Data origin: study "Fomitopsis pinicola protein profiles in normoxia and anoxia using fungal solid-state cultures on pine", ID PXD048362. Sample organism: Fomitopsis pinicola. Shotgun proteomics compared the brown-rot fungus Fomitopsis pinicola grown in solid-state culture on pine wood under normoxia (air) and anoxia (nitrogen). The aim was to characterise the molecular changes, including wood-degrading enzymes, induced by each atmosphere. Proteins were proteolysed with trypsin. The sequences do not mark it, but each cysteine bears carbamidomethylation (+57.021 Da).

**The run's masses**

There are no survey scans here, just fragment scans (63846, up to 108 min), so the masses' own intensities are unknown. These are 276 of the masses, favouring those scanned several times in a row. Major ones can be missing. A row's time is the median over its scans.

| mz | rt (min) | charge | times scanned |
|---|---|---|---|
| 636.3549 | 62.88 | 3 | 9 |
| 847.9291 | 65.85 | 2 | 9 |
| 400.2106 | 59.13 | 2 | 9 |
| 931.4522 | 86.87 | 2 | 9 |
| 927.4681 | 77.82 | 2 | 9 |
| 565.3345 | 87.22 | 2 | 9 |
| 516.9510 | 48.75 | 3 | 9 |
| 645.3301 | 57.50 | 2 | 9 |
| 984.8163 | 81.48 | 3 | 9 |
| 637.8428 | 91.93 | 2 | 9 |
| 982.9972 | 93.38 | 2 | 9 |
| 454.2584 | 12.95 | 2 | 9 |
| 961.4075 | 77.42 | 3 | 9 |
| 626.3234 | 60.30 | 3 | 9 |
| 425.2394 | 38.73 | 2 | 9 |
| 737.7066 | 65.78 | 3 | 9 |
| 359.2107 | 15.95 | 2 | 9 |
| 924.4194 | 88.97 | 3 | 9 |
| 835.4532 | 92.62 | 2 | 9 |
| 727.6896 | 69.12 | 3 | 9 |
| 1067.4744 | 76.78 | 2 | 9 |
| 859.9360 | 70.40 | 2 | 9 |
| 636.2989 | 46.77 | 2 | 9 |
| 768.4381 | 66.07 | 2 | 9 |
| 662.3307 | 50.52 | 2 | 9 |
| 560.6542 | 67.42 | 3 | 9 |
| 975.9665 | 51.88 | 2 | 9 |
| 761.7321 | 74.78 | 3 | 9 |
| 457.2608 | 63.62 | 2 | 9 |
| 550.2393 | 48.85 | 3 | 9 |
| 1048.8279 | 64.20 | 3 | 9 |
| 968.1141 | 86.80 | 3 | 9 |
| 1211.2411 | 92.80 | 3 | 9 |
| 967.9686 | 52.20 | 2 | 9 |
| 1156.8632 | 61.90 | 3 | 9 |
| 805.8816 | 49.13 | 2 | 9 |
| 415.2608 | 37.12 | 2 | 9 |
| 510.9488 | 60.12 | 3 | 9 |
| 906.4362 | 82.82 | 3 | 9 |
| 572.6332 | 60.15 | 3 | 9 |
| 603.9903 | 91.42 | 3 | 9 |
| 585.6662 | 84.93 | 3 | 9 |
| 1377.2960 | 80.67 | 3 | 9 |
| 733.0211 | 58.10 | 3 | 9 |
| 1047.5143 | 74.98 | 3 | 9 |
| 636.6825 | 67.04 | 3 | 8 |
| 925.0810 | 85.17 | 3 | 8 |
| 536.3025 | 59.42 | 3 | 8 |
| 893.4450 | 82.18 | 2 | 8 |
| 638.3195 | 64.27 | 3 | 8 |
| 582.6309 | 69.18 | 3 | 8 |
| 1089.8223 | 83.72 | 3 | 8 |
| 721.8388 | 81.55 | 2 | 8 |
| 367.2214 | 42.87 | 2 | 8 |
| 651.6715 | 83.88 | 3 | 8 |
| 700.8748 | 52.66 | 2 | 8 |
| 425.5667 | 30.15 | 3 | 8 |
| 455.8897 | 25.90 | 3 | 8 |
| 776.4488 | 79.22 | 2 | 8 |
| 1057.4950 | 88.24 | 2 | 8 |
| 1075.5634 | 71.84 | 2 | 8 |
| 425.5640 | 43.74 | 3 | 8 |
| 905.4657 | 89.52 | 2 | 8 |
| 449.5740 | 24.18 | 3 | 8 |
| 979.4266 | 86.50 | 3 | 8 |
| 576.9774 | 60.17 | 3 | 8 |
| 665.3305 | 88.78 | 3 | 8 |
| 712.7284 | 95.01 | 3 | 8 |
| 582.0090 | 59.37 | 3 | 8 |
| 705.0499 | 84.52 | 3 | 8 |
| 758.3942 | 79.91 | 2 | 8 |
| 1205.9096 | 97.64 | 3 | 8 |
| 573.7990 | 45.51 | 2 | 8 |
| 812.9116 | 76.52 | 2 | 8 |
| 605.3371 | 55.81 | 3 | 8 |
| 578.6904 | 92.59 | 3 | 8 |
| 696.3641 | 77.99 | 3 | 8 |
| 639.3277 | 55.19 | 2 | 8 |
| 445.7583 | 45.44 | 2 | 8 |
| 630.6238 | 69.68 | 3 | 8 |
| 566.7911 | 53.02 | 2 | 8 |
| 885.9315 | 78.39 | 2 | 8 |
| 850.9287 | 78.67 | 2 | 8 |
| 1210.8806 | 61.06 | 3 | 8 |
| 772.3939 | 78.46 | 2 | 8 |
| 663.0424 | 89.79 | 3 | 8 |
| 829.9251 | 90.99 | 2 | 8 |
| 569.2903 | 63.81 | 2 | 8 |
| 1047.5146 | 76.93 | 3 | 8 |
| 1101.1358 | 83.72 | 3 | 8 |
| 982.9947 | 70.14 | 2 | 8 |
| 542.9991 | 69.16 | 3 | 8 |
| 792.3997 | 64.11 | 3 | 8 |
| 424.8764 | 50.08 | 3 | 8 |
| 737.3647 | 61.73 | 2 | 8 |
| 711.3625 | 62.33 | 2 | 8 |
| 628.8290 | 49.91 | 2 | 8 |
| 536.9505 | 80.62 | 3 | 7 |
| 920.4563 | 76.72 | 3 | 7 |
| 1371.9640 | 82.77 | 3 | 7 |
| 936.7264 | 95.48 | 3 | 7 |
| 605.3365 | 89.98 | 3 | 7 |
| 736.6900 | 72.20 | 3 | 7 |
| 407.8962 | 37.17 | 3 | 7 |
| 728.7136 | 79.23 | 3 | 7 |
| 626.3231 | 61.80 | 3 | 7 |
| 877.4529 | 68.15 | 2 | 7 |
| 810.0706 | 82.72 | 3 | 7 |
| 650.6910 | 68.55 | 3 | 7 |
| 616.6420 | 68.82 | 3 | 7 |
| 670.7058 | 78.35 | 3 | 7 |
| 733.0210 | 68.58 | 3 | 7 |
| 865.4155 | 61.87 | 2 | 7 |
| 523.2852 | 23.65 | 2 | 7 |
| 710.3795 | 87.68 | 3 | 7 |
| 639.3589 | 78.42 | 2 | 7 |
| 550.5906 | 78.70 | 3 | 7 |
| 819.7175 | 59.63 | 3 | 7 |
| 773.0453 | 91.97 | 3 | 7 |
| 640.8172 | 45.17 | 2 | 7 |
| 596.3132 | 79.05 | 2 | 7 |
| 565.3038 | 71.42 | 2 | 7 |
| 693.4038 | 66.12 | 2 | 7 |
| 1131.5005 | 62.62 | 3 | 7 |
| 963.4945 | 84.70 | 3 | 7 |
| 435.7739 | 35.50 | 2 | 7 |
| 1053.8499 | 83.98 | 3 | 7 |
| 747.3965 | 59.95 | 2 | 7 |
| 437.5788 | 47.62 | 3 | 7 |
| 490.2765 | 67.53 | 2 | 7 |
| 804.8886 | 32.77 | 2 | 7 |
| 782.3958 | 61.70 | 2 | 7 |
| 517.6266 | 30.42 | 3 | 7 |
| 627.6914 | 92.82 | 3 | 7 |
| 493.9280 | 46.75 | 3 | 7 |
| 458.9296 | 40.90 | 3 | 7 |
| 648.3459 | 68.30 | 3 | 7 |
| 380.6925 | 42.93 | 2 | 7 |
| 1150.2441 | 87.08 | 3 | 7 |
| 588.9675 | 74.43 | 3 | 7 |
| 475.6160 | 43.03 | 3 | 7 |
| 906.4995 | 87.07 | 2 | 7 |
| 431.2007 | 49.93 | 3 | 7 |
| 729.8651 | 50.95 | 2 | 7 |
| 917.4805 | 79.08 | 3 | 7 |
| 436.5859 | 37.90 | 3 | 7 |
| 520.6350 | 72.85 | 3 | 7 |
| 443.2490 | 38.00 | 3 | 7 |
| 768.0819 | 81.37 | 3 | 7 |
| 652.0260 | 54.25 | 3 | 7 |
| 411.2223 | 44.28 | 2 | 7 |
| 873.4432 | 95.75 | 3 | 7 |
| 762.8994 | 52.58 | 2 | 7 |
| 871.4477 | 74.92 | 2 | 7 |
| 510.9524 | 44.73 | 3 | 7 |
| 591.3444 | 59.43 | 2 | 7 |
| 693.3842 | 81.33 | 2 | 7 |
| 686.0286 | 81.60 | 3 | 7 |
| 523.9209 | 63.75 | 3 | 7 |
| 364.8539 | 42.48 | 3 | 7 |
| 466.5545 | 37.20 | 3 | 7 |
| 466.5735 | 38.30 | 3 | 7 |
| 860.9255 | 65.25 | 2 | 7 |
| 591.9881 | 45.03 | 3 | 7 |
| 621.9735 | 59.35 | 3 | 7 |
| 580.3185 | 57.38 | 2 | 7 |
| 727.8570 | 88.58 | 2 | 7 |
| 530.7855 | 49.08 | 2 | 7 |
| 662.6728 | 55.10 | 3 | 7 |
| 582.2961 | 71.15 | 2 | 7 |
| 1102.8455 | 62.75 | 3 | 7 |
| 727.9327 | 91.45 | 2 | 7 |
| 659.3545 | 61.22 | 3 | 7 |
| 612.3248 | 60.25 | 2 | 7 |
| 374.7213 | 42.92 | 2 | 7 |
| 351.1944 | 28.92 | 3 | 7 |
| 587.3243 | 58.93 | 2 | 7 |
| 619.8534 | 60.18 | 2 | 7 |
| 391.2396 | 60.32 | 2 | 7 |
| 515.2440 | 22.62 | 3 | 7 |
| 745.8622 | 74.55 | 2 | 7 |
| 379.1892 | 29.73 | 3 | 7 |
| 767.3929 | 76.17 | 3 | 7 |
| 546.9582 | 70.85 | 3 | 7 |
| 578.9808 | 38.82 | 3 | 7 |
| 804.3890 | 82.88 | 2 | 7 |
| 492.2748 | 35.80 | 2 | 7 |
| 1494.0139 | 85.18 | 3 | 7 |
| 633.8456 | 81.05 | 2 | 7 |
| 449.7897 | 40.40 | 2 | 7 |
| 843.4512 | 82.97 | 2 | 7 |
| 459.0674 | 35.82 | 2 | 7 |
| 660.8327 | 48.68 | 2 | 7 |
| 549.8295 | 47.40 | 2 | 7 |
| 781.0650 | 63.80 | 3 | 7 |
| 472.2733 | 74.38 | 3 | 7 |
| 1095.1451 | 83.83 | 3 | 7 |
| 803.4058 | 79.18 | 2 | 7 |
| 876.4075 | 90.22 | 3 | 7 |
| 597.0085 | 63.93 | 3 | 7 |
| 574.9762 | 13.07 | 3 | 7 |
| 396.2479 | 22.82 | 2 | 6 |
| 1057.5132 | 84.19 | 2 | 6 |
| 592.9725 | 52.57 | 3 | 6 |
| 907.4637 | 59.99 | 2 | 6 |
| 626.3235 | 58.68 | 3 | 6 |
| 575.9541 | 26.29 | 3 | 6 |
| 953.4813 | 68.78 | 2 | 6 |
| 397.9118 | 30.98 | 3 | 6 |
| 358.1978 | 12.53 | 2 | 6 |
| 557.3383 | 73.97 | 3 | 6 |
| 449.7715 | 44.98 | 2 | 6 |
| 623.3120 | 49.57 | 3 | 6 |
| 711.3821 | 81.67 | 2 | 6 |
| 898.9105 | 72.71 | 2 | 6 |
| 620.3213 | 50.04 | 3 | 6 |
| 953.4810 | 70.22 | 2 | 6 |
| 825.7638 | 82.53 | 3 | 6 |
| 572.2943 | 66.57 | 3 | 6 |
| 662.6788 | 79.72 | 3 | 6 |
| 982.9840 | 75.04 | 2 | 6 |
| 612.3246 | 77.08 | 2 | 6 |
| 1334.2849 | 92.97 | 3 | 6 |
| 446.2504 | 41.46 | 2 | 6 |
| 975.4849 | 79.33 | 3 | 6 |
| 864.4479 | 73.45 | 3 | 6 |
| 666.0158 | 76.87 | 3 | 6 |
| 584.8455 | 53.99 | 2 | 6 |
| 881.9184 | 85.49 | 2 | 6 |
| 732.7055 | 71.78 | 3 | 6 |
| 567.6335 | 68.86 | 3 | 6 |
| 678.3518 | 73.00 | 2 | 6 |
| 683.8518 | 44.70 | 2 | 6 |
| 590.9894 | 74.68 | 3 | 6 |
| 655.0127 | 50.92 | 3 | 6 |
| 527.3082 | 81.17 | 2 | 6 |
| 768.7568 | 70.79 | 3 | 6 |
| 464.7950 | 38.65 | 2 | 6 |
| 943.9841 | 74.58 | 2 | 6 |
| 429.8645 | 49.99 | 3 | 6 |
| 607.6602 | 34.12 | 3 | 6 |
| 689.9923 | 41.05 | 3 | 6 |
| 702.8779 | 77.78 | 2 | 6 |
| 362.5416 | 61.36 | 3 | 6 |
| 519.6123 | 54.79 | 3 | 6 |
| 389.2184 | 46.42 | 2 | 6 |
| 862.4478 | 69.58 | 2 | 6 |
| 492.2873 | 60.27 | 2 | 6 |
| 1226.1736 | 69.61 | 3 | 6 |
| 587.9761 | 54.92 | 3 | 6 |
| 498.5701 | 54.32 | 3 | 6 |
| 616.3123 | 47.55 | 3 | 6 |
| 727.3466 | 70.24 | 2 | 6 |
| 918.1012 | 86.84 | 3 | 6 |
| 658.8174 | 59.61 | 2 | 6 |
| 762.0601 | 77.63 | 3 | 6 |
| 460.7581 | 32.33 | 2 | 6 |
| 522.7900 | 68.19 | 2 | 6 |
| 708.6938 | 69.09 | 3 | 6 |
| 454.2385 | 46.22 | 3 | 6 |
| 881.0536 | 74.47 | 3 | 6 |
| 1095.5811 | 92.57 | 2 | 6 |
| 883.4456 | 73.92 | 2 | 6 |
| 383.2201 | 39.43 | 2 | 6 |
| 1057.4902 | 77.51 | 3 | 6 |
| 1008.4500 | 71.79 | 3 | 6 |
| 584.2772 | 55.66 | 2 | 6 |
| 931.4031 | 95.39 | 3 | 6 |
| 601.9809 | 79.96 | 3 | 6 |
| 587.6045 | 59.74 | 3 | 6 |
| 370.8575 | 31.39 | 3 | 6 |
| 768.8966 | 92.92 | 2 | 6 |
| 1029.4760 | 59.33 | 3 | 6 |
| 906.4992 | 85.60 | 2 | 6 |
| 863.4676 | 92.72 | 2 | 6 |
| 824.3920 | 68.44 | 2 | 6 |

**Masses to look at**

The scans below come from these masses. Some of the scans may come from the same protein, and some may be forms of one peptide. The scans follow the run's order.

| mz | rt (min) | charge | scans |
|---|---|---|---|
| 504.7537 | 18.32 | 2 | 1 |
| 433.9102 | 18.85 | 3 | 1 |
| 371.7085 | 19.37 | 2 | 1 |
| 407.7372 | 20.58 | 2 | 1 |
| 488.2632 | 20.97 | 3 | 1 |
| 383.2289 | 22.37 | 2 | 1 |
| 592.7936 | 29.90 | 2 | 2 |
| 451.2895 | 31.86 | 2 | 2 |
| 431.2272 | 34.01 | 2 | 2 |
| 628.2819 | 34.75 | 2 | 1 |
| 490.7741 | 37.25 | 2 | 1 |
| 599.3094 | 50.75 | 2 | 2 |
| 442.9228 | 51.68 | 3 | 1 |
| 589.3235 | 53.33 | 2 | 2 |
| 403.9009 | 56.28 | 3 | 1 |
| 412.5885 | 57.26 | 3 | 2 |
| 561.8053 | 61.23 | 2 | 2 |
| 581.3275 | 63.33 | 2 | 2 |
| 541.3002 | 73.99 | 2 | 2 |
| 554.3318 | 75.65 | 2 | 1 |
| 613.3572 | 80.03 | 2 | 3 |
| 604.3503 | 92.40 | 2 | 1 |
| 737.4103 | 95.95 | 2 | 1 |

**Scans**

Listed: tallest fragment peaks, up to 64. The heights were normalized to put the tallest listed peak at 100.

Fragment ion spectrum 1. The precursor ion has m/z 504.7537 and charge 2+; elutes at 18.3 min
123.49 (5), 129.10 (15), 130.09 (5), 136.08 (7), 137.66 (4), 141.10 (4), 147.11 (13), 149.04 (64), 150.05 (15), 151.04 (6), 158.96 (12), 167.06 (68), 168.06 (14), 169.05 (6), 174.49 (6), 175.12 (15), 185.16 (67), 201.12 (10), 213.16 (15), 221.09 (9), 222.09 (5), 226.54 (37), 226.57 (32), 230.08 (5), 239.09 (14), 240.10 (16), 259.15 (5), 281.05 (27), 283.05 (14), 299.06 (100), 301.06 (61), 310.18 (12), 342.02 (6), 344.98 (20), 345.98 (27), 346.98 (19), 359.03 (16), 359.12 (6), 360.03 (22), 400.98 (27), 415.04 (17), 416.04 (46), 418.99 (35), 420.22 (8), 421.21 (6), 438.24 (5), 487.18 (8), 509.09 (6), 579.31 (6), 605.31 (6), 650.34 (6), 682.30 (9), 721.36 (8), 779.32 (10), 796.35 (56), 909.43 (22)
Fragment matches: 185.16: a2; 796.35: y6; 909.43: y7; 213.16: b2; 129.10: y1-H2O; 147.11: y1; 310.18: y2; 779.32: y6-NH3; 682.30: y5; 420.22: y3-H2O; 487.18: internal-NDEQ; 136.08: Y immonium; 421.21: y3-NH3; 359.12: internal-NDE; 130.09: y1-NH3; 438.24: y3
Leading candidate: VLNDEQYK
ID confidence: 0.99

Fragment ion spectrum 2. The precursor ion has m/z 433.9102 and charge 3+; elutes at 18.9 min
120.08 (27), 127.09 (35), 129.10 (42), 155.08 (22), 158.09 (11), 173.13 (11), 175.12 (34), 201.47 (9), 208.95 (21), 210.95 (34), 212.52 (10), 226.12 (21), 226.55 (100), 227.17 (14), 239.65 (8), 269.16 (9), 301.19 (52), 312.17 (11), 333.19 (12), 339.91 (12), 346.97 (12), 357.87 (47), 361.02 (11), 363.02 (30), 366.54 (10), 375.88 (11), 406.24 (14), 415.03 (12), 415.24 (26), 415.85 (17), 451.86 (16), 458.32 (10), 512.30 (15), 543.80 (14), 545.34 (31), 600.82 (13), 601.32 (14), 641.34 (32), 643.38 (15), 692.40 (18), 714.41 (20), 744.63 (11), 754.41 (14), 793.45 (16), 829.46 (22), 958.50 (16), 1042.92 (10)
Fragment matches: 175.12: y1; 545.34: y5; 120.08: F immonium; 415.24: y7++; 829.46: y7; 692.40: y6; 958.50: y8; 601.32: y10++ isotope; 543.80: y9++; 600.82: y10++; 158.09: y1-NH3
Leading candidate: VNKEHFSAIVR
ID confidence: 0.99

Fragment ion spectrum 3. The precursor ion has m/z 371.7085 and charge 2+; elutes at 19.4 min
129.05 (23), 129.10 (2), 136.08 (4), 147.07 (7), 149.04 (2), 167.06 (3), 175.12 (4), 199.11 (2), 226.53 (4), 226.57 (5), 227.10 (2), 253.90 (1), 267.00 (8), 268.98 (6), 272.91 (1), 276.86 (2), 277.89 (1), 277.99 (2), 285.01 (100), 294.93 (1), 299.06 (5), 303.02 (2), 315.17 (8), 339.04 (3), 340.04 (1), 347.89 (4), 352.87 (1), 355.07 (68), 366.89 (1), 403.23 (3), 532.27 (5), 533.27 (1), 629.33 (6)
Fragment matches: 315.17: y6++; 629.33: y6; 532.27: y5; 129.10: y1-H2O
Leading candidate: LPGEAQK
ID confidence: 0.40

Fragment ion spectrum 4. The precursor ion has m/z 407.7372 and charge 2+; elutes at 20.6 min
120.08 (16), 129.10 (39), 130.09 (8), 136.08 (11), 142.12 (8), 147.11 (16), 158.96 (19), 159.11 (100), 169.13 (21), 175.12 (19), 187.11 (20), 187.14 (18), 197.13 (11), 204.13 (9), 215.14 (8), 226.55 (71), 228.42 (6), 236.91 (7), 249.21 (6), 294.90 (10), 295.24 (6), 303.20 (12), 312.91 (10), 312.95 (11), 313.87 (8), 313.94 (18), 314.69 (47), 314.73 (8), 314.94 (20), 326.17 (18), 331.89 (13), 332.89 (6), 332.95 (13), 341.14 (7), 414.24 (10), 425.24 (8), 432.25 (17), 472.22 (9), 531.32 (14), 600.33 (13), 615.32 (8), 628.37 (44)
Fragment matches: 159.11: a2; 314.69: y6++; 628.37: y6; 129.10: y1-H2O; 187.11: b2; 326.17: internal-PVE; 432.25: y4; 147.11: y1; 531.32: y5; 303.20: y3; 414.24: y4-H2O; 204.13: y2; 425.24: internal-VPVE; 130.09: y1-NH3
Leading candidate: SVPVEVGK
ID confidence: 0.99

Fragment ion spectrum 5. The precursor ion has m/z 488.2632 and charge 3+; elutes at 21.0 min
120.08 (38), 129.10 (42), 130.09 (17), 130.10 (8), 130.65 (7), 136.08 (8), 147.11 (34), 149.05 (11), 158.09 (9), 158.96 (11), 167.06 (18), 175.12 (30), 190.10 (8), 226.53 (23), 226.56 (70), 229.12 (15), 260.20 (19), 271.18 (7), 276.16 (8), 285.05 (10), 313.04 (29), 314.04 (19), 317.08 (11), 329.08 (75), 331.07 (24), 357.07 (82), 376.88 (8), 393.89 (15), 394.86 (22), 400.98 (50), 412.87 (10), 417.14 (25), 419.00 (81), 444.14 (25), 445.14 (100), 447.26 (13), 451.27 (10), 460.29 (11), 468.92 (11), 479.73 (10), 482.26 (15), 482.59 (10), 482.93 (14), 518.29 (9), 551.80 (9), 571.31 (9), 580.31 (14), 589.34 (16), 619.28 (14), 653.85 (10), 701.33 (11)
Fragment matches: 120.08: F immonium; 175.12: y1; 589.34: y5; 482.26: prec-H2O+++; 580.31: y10++; 482.93: prec-NH3+++ isotope; 619.28: b5; 460.29: y4; 701.33: b6-NH3; 451.27: y8++; 482.59: prec-NH3+++; 571.31: y5-H2O; 158.09: y1-NH3
Leading candidate: FREEGVREVVSR
ID confidence: 0.99

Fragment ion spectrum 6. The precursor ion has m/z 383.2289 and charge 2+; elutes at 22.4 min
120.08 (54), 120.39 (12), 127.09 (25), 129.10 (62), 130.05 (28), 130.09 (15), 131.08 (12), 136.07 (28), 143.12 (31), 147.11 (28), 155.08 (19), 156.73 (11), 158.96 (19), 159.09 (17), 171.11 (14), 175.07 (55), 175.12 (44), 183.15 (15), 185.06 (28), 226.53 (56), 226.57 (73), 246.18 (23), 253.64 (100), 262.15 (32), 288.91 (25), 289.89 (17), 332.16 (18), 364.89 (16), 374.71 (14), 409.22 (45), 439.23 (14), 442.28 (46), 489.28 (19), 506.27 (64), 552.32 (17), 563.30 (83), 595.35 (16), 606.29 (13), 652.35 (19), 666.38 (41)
Fragment matches: 129.10: y1-H2O; 120.08: F immonium; 666.38: y6; 143.12: a2; 147.11: y1; 246.18: y2; 595.35: y5; 130.09: y1-NH3; 171.11: b2
Leading candidate: VATTFVK
ID confidence: 0.55

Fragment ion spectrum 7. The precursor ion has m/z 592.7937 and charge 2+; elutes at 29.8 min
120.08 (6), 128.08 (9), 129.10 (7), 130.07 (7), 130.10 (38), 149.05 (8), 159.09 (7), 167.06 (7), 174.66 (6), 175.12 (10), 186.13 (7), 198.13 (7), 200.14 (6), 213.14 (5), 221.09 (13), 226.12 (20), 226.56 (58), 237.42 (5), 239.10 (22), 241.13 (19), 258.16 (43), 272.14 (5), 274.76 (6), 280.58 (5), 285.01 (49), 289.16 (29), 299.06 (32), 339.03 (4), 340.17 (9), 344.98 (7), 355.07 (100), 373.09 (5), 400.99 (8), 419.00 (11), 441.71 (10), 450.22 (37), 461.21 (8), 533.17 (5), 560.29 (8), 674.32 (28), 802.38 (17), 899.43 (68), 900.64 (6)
Fragment matches: 899.43: y8; 258.16: a2; 450.22: y8++; 289.16: y2; 674.32: y6; 802.38: y7; 175.12: y1; 441.71: y8-NH3++; 461.21: y4; 159.09: W immonium; 272.14: y2-NH3
Leading candidate: WVPQNVGDNR
ID confidence: 0.99

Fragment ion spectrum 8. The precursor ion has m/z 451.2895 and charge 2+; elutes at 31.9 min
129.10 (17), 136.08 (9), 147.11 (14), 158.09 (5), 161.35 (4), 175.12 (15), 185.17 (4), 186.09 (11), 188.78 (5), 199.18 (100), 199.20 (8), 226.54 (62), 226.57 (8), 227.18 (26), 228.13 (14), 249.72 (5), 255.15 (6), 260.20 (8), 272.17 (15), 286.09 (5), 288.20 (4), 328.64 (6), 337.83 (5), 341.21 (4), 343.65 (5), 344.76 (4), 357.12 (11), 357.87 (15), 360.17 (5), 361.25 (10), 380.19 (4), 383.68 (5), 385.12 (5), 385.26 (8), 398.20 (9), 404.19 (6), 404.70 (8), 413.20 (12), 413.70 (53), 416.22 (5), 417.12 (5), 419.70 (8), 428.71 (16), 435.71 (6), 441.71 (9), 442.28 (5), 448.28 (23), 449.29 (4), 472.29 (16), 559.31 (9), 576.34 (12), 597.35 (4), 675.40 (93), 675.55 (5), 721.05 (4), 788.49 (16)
Fragment matches: 199.18: a2; 675.40: y6; 227.18: b2; 448.28: y4; 129.10: y1-H2O; 788.49: y7; 228.13: internal-VQ; 147.11: y1; 576.34: y5; 361.25: y3; 559.31: y5-NH3; 260.20: y2
Leading candidate: LIVQSTLK
ID confidence: 0.99

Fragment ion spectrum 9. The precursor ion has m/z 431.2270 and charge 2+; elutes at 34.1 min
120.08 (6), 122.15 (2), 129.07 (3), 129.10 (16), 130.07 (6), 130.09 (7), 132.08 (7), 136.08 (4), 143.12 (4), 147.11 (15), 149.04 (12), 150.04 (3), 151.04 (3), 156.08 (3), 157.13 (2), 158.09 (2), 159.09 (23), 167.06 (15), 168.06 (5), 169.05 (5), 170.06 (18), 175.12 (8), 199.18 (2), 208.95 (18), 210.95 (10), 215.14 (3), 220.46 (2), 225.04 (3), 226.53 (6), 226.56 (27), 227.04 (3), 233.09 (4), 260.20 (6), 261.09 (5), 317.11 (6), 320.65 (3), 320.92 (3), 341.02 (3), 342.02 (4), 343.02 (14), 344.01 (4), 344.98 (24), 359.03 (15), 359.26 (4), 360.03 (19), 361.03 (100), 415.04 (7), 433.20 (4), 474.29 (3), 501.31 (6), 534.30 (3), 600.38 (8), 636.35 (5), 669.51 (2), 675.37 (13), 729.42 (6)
Fragment matches: 159.09: W immonium; 129.10: y1-H2O; 147.11: y1; 675.37: y6; 130.09: y1-NH3; 260.20: y2; 359.26: y3; 474.29: y4
Leading candidate: WSNDVLK
ID confidence: 0.90

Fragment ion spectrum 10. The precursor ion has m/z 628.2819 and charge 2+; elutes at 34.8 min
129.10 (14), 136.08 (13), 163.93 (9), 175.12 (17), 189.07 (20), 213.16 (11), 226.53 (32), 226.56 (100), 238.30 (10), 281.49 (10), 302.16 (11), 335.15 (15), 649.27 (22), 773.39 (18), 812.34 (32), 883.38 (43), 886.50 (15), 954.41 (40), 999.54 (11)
Fragment matches: 883.38: y7; 954.41: y8; 812.34: y6; 649.27: y5; 189.07: b2; 175.12: y1; 335.15: y2; 136.08: Y immonium; 302.16: b3
Leading candidate: MGIAAYNAECR
ID confidence: 0.99

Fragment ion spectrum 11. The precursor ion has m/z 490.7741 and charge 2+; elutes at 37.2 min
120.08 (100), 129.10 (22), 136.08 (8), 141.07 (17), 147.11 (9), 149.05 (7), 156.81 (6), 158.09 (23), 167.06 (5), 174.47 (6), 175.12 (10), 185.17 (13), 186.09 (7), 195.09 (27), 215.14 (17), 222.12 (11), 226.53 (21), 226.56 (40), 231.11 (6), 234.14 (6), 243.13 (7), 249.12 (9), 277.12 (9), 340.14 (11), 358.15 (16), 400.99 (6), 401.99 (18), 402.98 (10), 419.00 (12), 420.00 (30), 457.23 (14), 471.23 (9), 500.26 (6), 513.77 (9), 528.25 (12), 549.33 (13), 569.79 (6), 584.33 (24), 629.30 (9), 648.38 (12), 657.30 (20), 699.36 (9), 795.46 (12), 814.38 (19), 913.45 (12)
Fragment matches: 120.08: F immonium; 158.09: a2; 129.10: y1-H2O; 549.33: y5; 795.46: y7; 648.38: y6; 147.11: y1; 186.09: b2; 234.14: y2
Leading candidate: NAFVTTLSK
ID confidence: 0.99

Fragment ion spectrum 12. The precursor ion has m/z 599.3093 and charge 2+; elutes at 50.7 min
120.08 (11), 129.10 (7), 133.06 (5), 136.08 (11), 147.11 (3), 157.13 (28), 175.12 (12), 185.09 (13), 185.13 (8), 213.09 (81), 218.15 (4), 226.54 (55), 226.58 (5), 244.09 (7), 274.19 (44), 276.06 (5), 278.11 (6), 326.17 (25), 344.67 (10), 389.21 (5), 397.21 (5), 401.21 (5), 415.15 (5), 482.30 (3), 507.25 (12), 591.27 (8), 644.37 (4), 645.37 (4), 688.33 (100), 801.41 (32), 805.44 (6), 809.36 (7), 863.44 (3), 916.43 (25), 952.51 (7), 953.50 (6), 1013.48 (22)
Fragment matches: 688.33: y6; 213.09: internal-PD; 274.19: y2; 801.41: y7; 157.13: a2; 916.43: y8; 326.17: internal-LPD; 1013.48: y9; 185.09: internal-PS; 175.12: y1; 507.25: y9++; 344.67: y6++; 591.27: y5; 185.13: b2; 415.15: internal-PSDD; 401.21: y7++; 389.21: y3; 397.21: b4
Leading candidate: ALPDLPSDDVR
ID confidence: 0.99

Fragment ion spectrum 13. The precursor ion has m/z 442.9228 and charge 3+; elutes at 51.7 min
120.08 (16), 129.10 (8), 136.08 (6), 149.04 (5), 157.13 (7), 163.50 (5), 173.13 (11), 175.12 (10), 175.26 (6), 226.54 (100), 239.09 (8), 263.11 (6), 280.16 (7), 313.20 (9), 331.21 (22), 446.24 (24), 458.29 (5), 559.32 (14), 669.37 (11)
Fragment matches: 446.24: y4; 331.21: y3; 559.32: y5; 669.37: b6; 175.12: y1; 136.08: Y immonium
Leading candidate: LYHALAVIDGVR
ID confidence: 0.90

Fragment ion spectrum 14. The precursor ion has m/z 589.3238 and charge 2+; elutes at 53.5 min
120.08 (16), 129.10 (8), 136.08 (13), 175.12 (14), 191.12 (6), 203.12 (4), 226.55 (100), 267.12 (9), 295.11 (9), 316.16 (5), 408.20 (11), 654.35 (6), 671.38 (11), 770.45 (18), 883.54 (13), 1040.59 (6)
Fragment matches: 770.45: y7; 120.08: F immonium; 175.12: y1; 883.54: y8; 671.38: y6; 408.20: b3; 267.12: a2; 295.11: b2; 654.35: y6-NH3
Leading candidate: M(ox)FLVNSPVVR
ID confidence: 0.90

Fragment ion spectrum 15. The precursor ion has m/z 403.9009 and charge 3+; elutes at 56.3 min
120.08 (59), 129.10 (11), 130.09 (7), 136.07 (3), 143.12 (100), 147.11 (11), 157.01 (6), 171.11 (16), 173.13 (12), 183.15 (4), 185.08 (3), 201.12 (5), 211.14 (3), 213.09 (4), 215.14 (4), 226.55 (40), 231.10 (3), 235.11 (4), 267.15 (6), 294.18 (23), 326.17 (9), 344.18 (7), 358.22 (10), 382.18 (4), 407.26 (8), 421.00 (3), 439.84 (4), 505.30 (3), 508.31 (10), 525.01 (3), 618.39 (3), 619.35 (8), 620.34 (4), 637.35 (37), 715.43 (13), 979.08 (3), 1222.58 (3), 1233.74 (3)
Fragment matches: 120.08: F immonium; 715.43: y6; 147.11: y1; 129.10: y1-H2O; 358.22: y6++; 326.17: internal-LET-H2O; 130.09: y1-NH3; 344.18: internal-LET; 267.15: a2; 382.18: b3; 618.39: y5; 505.30: y4
Leading candidate: FFSLPLETKK
ID confidence: 0.99

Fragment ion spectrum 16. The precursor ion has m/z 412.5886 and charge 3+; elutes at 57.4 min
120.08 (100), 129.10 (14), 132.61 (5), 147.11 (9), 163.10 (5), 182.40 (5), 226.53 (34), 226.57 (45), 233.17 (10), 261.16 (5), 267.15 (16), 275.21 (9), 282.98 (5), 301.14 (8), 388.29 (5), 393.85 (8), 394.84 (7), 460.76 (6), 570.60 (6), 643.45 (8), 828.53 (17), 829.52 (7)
Fragment matches: 120.08: F immonium; 828.53: y8; 267.15: a2; 129.10: y1-H2O; 233.17: internal-FL-CO; 147.11: y1; 275.21: y2; 643.45: y6; 388.29: y3; 261.16: internal-FL
Leading candidate: FFLGQAALLKK
ID confidence: 0.99

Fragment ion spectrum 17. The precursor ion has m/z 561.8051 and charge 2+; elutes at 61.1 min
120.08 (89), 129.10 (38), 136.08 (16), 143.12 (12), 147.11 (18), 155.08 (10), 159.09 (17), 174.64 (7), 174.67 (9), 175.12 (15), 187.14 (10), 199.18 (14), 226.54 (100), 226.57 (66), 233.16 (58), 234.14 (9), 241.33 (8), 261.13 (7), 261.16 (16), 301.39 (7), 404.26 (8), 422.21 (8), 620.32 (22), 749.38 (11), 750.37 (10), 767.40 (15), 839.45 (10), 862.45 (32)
Fragment matches: 120.08: F immonium; 233.16: a2; 129.10: y1-H2O; 862.45: y8; 620.32: y6; 147.11: y1; 261.16: b2; 749.38: y7; 234.14: y2; 404.26: y4
Leading candidate: FLLETDGLSK
ID confidence: 0.99

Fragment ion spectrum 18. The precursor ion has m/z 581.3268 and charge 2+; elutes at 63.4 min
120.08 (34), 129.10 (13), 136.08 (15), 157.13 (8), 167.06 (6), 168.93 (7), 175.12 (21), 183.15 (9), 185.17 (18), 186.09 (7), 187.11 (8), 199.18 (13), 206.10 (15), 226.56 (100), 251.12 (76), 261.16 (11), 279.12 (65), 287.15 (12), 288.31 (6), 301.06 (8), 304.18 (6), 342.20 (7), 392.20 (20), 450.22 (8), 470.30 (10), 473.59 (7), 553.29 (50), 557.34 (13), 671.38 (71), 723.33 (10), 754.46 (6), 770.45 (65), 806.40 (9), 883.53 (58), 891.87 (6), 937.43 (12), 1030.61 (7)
Against scan 14, this peptide measures about 15.99 Da lighter. Shared peaks include scan 14's y1, y6, y7 and y8. Moved by the same mass: that scan's b2 to 279.12, b3 to 392.20.
Fragment matches: 251.12: a2; 671.38: y6; 279.12: b2; 770.45: y7; 883.53: y8; 120.08: F immonium; 175.12: y1; 392.20: b3; 557.34: y5; 261.16: internal-FL; 470.30: y4; 1030.61: y9
Leading candidate: MFLVNSPVVR
ID confidence: 0.99

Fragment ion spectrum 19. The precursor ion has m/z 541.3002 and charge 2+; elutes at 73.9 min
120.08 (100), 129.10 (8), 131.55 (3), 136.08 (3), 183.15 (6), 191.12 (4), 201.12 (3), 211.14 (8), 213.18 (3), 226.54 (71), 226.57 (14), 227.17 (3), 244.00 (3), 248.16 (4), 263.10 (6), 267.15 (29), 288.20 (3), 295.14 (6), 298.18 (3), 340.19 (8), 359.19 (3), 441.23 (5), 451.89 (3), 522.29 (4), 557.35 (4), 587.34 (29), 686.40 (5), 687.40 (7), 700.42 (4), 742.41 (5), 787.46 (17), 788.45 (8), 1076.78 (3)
Fragment matches: 120.08: F immonium; 267.15: a2; 587.34: y5; 787.46: y7; 340.19: internal-PLE; 129.10: y1-H2O; 211.14: internal-LP; 295.14: b2; 183.15: internal-LP-CO; 441.23: internal-PLET; 248.16: y2; 700.42: y6; 201.12: internal-SL; 359.19: y3-H2O
Leading candidate: FFSLPLETK
ID confidence: 0.99

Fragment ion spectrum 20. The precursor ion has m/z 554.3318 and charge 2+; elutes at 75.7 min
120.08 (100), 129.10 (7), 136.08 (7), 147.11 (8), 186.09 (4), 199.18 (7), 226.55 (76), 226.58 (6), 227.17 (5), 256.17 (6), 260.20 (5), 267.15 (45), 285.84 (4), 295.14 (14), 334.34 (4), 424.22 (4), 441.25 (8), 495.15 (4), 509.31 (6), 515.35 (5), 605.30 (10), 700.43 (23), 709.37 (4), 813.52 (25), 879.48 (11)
Against scan 16, the neutral mass is about 128.09 Da lighter. Recurring here: that scan's y1. Shifted by that mass: that scan's y3 to 260.20 (y2 here), y6 to 515.35 (y5 here), y8 to 700.43 (y7 here).
Fragment matches: 120.08: F immonium; 267.15: a2; 813.52: y8; 700.43: y7; 295.14: b2; 147.11: y1; 199.18: internal-LL-CO; 129.10: y1-H2O; 256.17: internal-AAL; 515.35: y5; 227.17: internal-LL; 260.20: y2; 186.09: internal-GQ
Leading candidate: FFLGQAALLK
ID confidence: 0.99

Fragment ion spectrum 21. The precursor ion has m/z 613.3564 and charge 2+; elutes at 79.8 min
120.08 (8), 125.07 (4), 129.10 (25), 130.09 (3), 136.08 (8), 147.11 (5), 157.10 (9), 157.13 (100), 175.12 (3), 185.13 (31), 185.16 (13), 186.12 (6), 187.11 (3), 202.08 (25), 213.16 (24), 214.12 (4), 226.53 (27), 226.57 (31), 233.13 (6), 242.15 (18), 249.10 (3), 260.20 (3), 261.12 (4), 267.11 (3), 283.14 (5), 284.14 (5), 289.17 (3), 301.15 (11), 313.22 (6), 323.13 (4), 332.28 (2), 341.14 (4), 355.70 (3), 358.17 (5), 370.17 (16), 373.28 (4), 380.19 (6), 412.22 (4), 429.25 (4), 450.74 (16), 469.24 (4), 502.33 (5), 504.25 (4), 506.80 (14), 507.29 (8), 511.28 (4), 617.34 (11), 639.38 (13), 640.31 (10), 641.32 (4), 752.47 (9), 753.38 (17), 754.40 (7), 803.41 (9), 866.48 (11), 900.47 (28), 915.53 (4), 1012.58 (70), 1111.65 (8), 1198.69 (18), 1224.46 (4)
Fragment matches: 900.47: y7; 213.16: b2; 450.74: y7++; 185.16: a2; 617.34: y5; 803.41: y6; 504.25: y4; 175.12: y1
Leading candidate: VLLPWLNSQR
ID confidence: 0.90

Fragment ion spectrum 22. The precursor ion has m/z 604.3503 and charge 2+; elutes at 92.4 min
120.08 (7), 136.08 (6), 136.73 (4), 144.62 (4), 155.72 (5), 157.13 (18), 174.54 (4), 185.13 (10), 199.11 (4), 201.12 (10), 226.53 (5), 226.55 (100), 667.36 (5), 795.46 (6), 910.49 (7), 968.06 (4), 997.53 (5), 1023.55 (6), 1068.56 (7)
Fragment matches: 157.13: a2; 185.13: b2; 120.08: F immonium; 910.49: y8; 1023.55: y9; 795.46: y7
Leading candidate: LALDSLFSTLK
ID confidence: 0.90

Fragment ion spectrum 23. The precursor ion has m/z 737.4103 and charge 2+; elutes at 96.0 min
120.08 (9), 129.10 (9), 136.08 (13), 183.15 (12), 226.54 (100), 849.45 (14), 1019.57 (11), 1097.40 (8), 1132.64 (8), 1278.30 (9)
Fragment matches: 849.45: y8; 1019.57: y10; 129.10: y1-H2O; 120.08: F immonium; 1132.64: y11
Leading candidate: LMPLGLGVLGDFNK
ID confidence: 0.60

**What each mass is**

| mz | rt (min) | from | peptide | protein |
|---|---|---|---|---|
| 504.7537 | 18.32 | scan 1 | VLNDEQYK | Probable quinone oxidoreductase (S8EJ95) |
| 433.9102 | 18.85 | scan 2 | VNKEHFSAIVR | SEC7 domain-containing protein (S8FQX6) |
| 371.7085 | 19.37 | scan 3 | LPGEAQK (only a guess) | SEC7 domain-containing protein (S8FQX6), if the peptide is right |
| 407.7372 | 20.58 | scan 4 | SVPVEVGK | Isoleucine--tRNA ligase, cytoplasmic (S8DYD4) |
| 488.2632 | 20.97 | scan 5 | FREEGVREVVSR | Isoleucine--tRNA ligase, cytoplasmic (S8DYD4) |
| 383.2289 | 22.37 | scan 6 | VATTFVK (uncertain) | SEC7 domain-containing protein (S8FQX6), if the peptide is right |
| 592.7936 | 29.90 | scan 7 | WVPQNVGDNR | Isoleucine--tRNA ligase, cytoplasmic (S8DYD4) |
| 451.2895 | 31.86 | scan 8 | LIVQSTLK | Isoleucine--tRNA ligase, cytoplasmic (S8DYD4) |
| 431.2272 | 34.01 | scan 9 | WSNDVLK | Fe2OG dioxygenase domain-containing protein (S8DS29) |
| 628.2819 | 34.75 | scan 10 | MGIAAYNAECR | Isoleucine--tRNA ligase, cytoplasmic (S8DYD4) |
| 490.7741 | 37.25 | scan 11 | NAFVTTLSK | SEC7 domain-containing protein (S8FQX6) |
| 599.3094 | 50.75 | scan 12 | ALPDLPSDDVR | Isoleucine--tRNA ligase, cytoplasmic (S8DYD4) |
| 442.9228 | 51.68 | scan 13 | LYHALAVIDGVR | Uncharacterized protein (S8EY12) |
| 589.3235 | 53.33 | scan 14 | M(ox)FLVNSPVVR | Isoleucine--tRNA ligase, cytoplasmic (S8DYD4) |
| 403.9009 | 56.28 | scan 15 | FFSLPLETKK | Fe2OG dioxygenase domain-containing protein (S8DS29) |
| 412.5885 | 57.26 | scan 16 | FFLGQAALLKK | Isoleucine--tRNA ligase, cytoplasmic (S8DYD4) |
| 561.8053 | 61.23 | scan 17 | FLLETDGLSK | SEC7 domain-containing protein (S8FQX6) |
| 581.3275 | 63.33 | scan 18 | MFLVNSPVVR | Isoleucine--tRNA ligase, cytoplasmic (S8DYD4) |
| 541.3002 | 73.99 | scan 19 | FFSLPLETK | Fe2OG dioxygenase domain-containing protein (S8DS29) |
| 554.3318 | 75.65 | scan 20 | FFLGQAALLK | Isoleucine--tRNA ligase, cytoplasmic (S8DYD4) |
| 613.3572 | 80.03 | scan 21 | VLLPWLNSQR | Isoleucine--tRNA ligase, cytoplasmic (S8DYD4) |
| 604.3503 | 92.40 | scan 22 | LALDSLFSTLK | SEC7 domain-containing protein (S8FQX6) |
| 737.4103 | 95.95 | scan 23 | LMPLGLGVLGDFNK (uncertain) | SEC7 domain-containing protein (S8FQX6), if the peptide is right |

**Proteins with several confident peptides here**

- Scans 2, 11, 17 and 22: 4 peptides of SEC7 domain-containing protein (FOMPIDRAFT_149899, S8FQX6, Fomitopsis schrenkii). These scans cover residues 756-765, 1029-1037, 1307-1317 and 1404-1414 of its 1799 residues. Scans 3, 6 and 23 may belong here too.
- Scans 4, 5, 7, 8, 10, 12, 14, 16, 18, 20 and 21: 10 peptides of Isoleucine--tRNA ligase, cytoplasmic (FOMPIDRAFT_38640, S8DYD4, Fomitopsis schrenkii). These scans cover residues 114-124, 392-399, 440-449, 631-640, 646-678, 918-928 and 1045-1052 of its 1082 residues.
- Scans 9, 15 and 19: 3 peptides of Fe2OG dioxygenase domain-containing protein (FOMPIDRAFT_1170056, S8DS29, Fomitopsis schrenkii). These scans cover residues 76-85 and 264-270 of its 334 residues.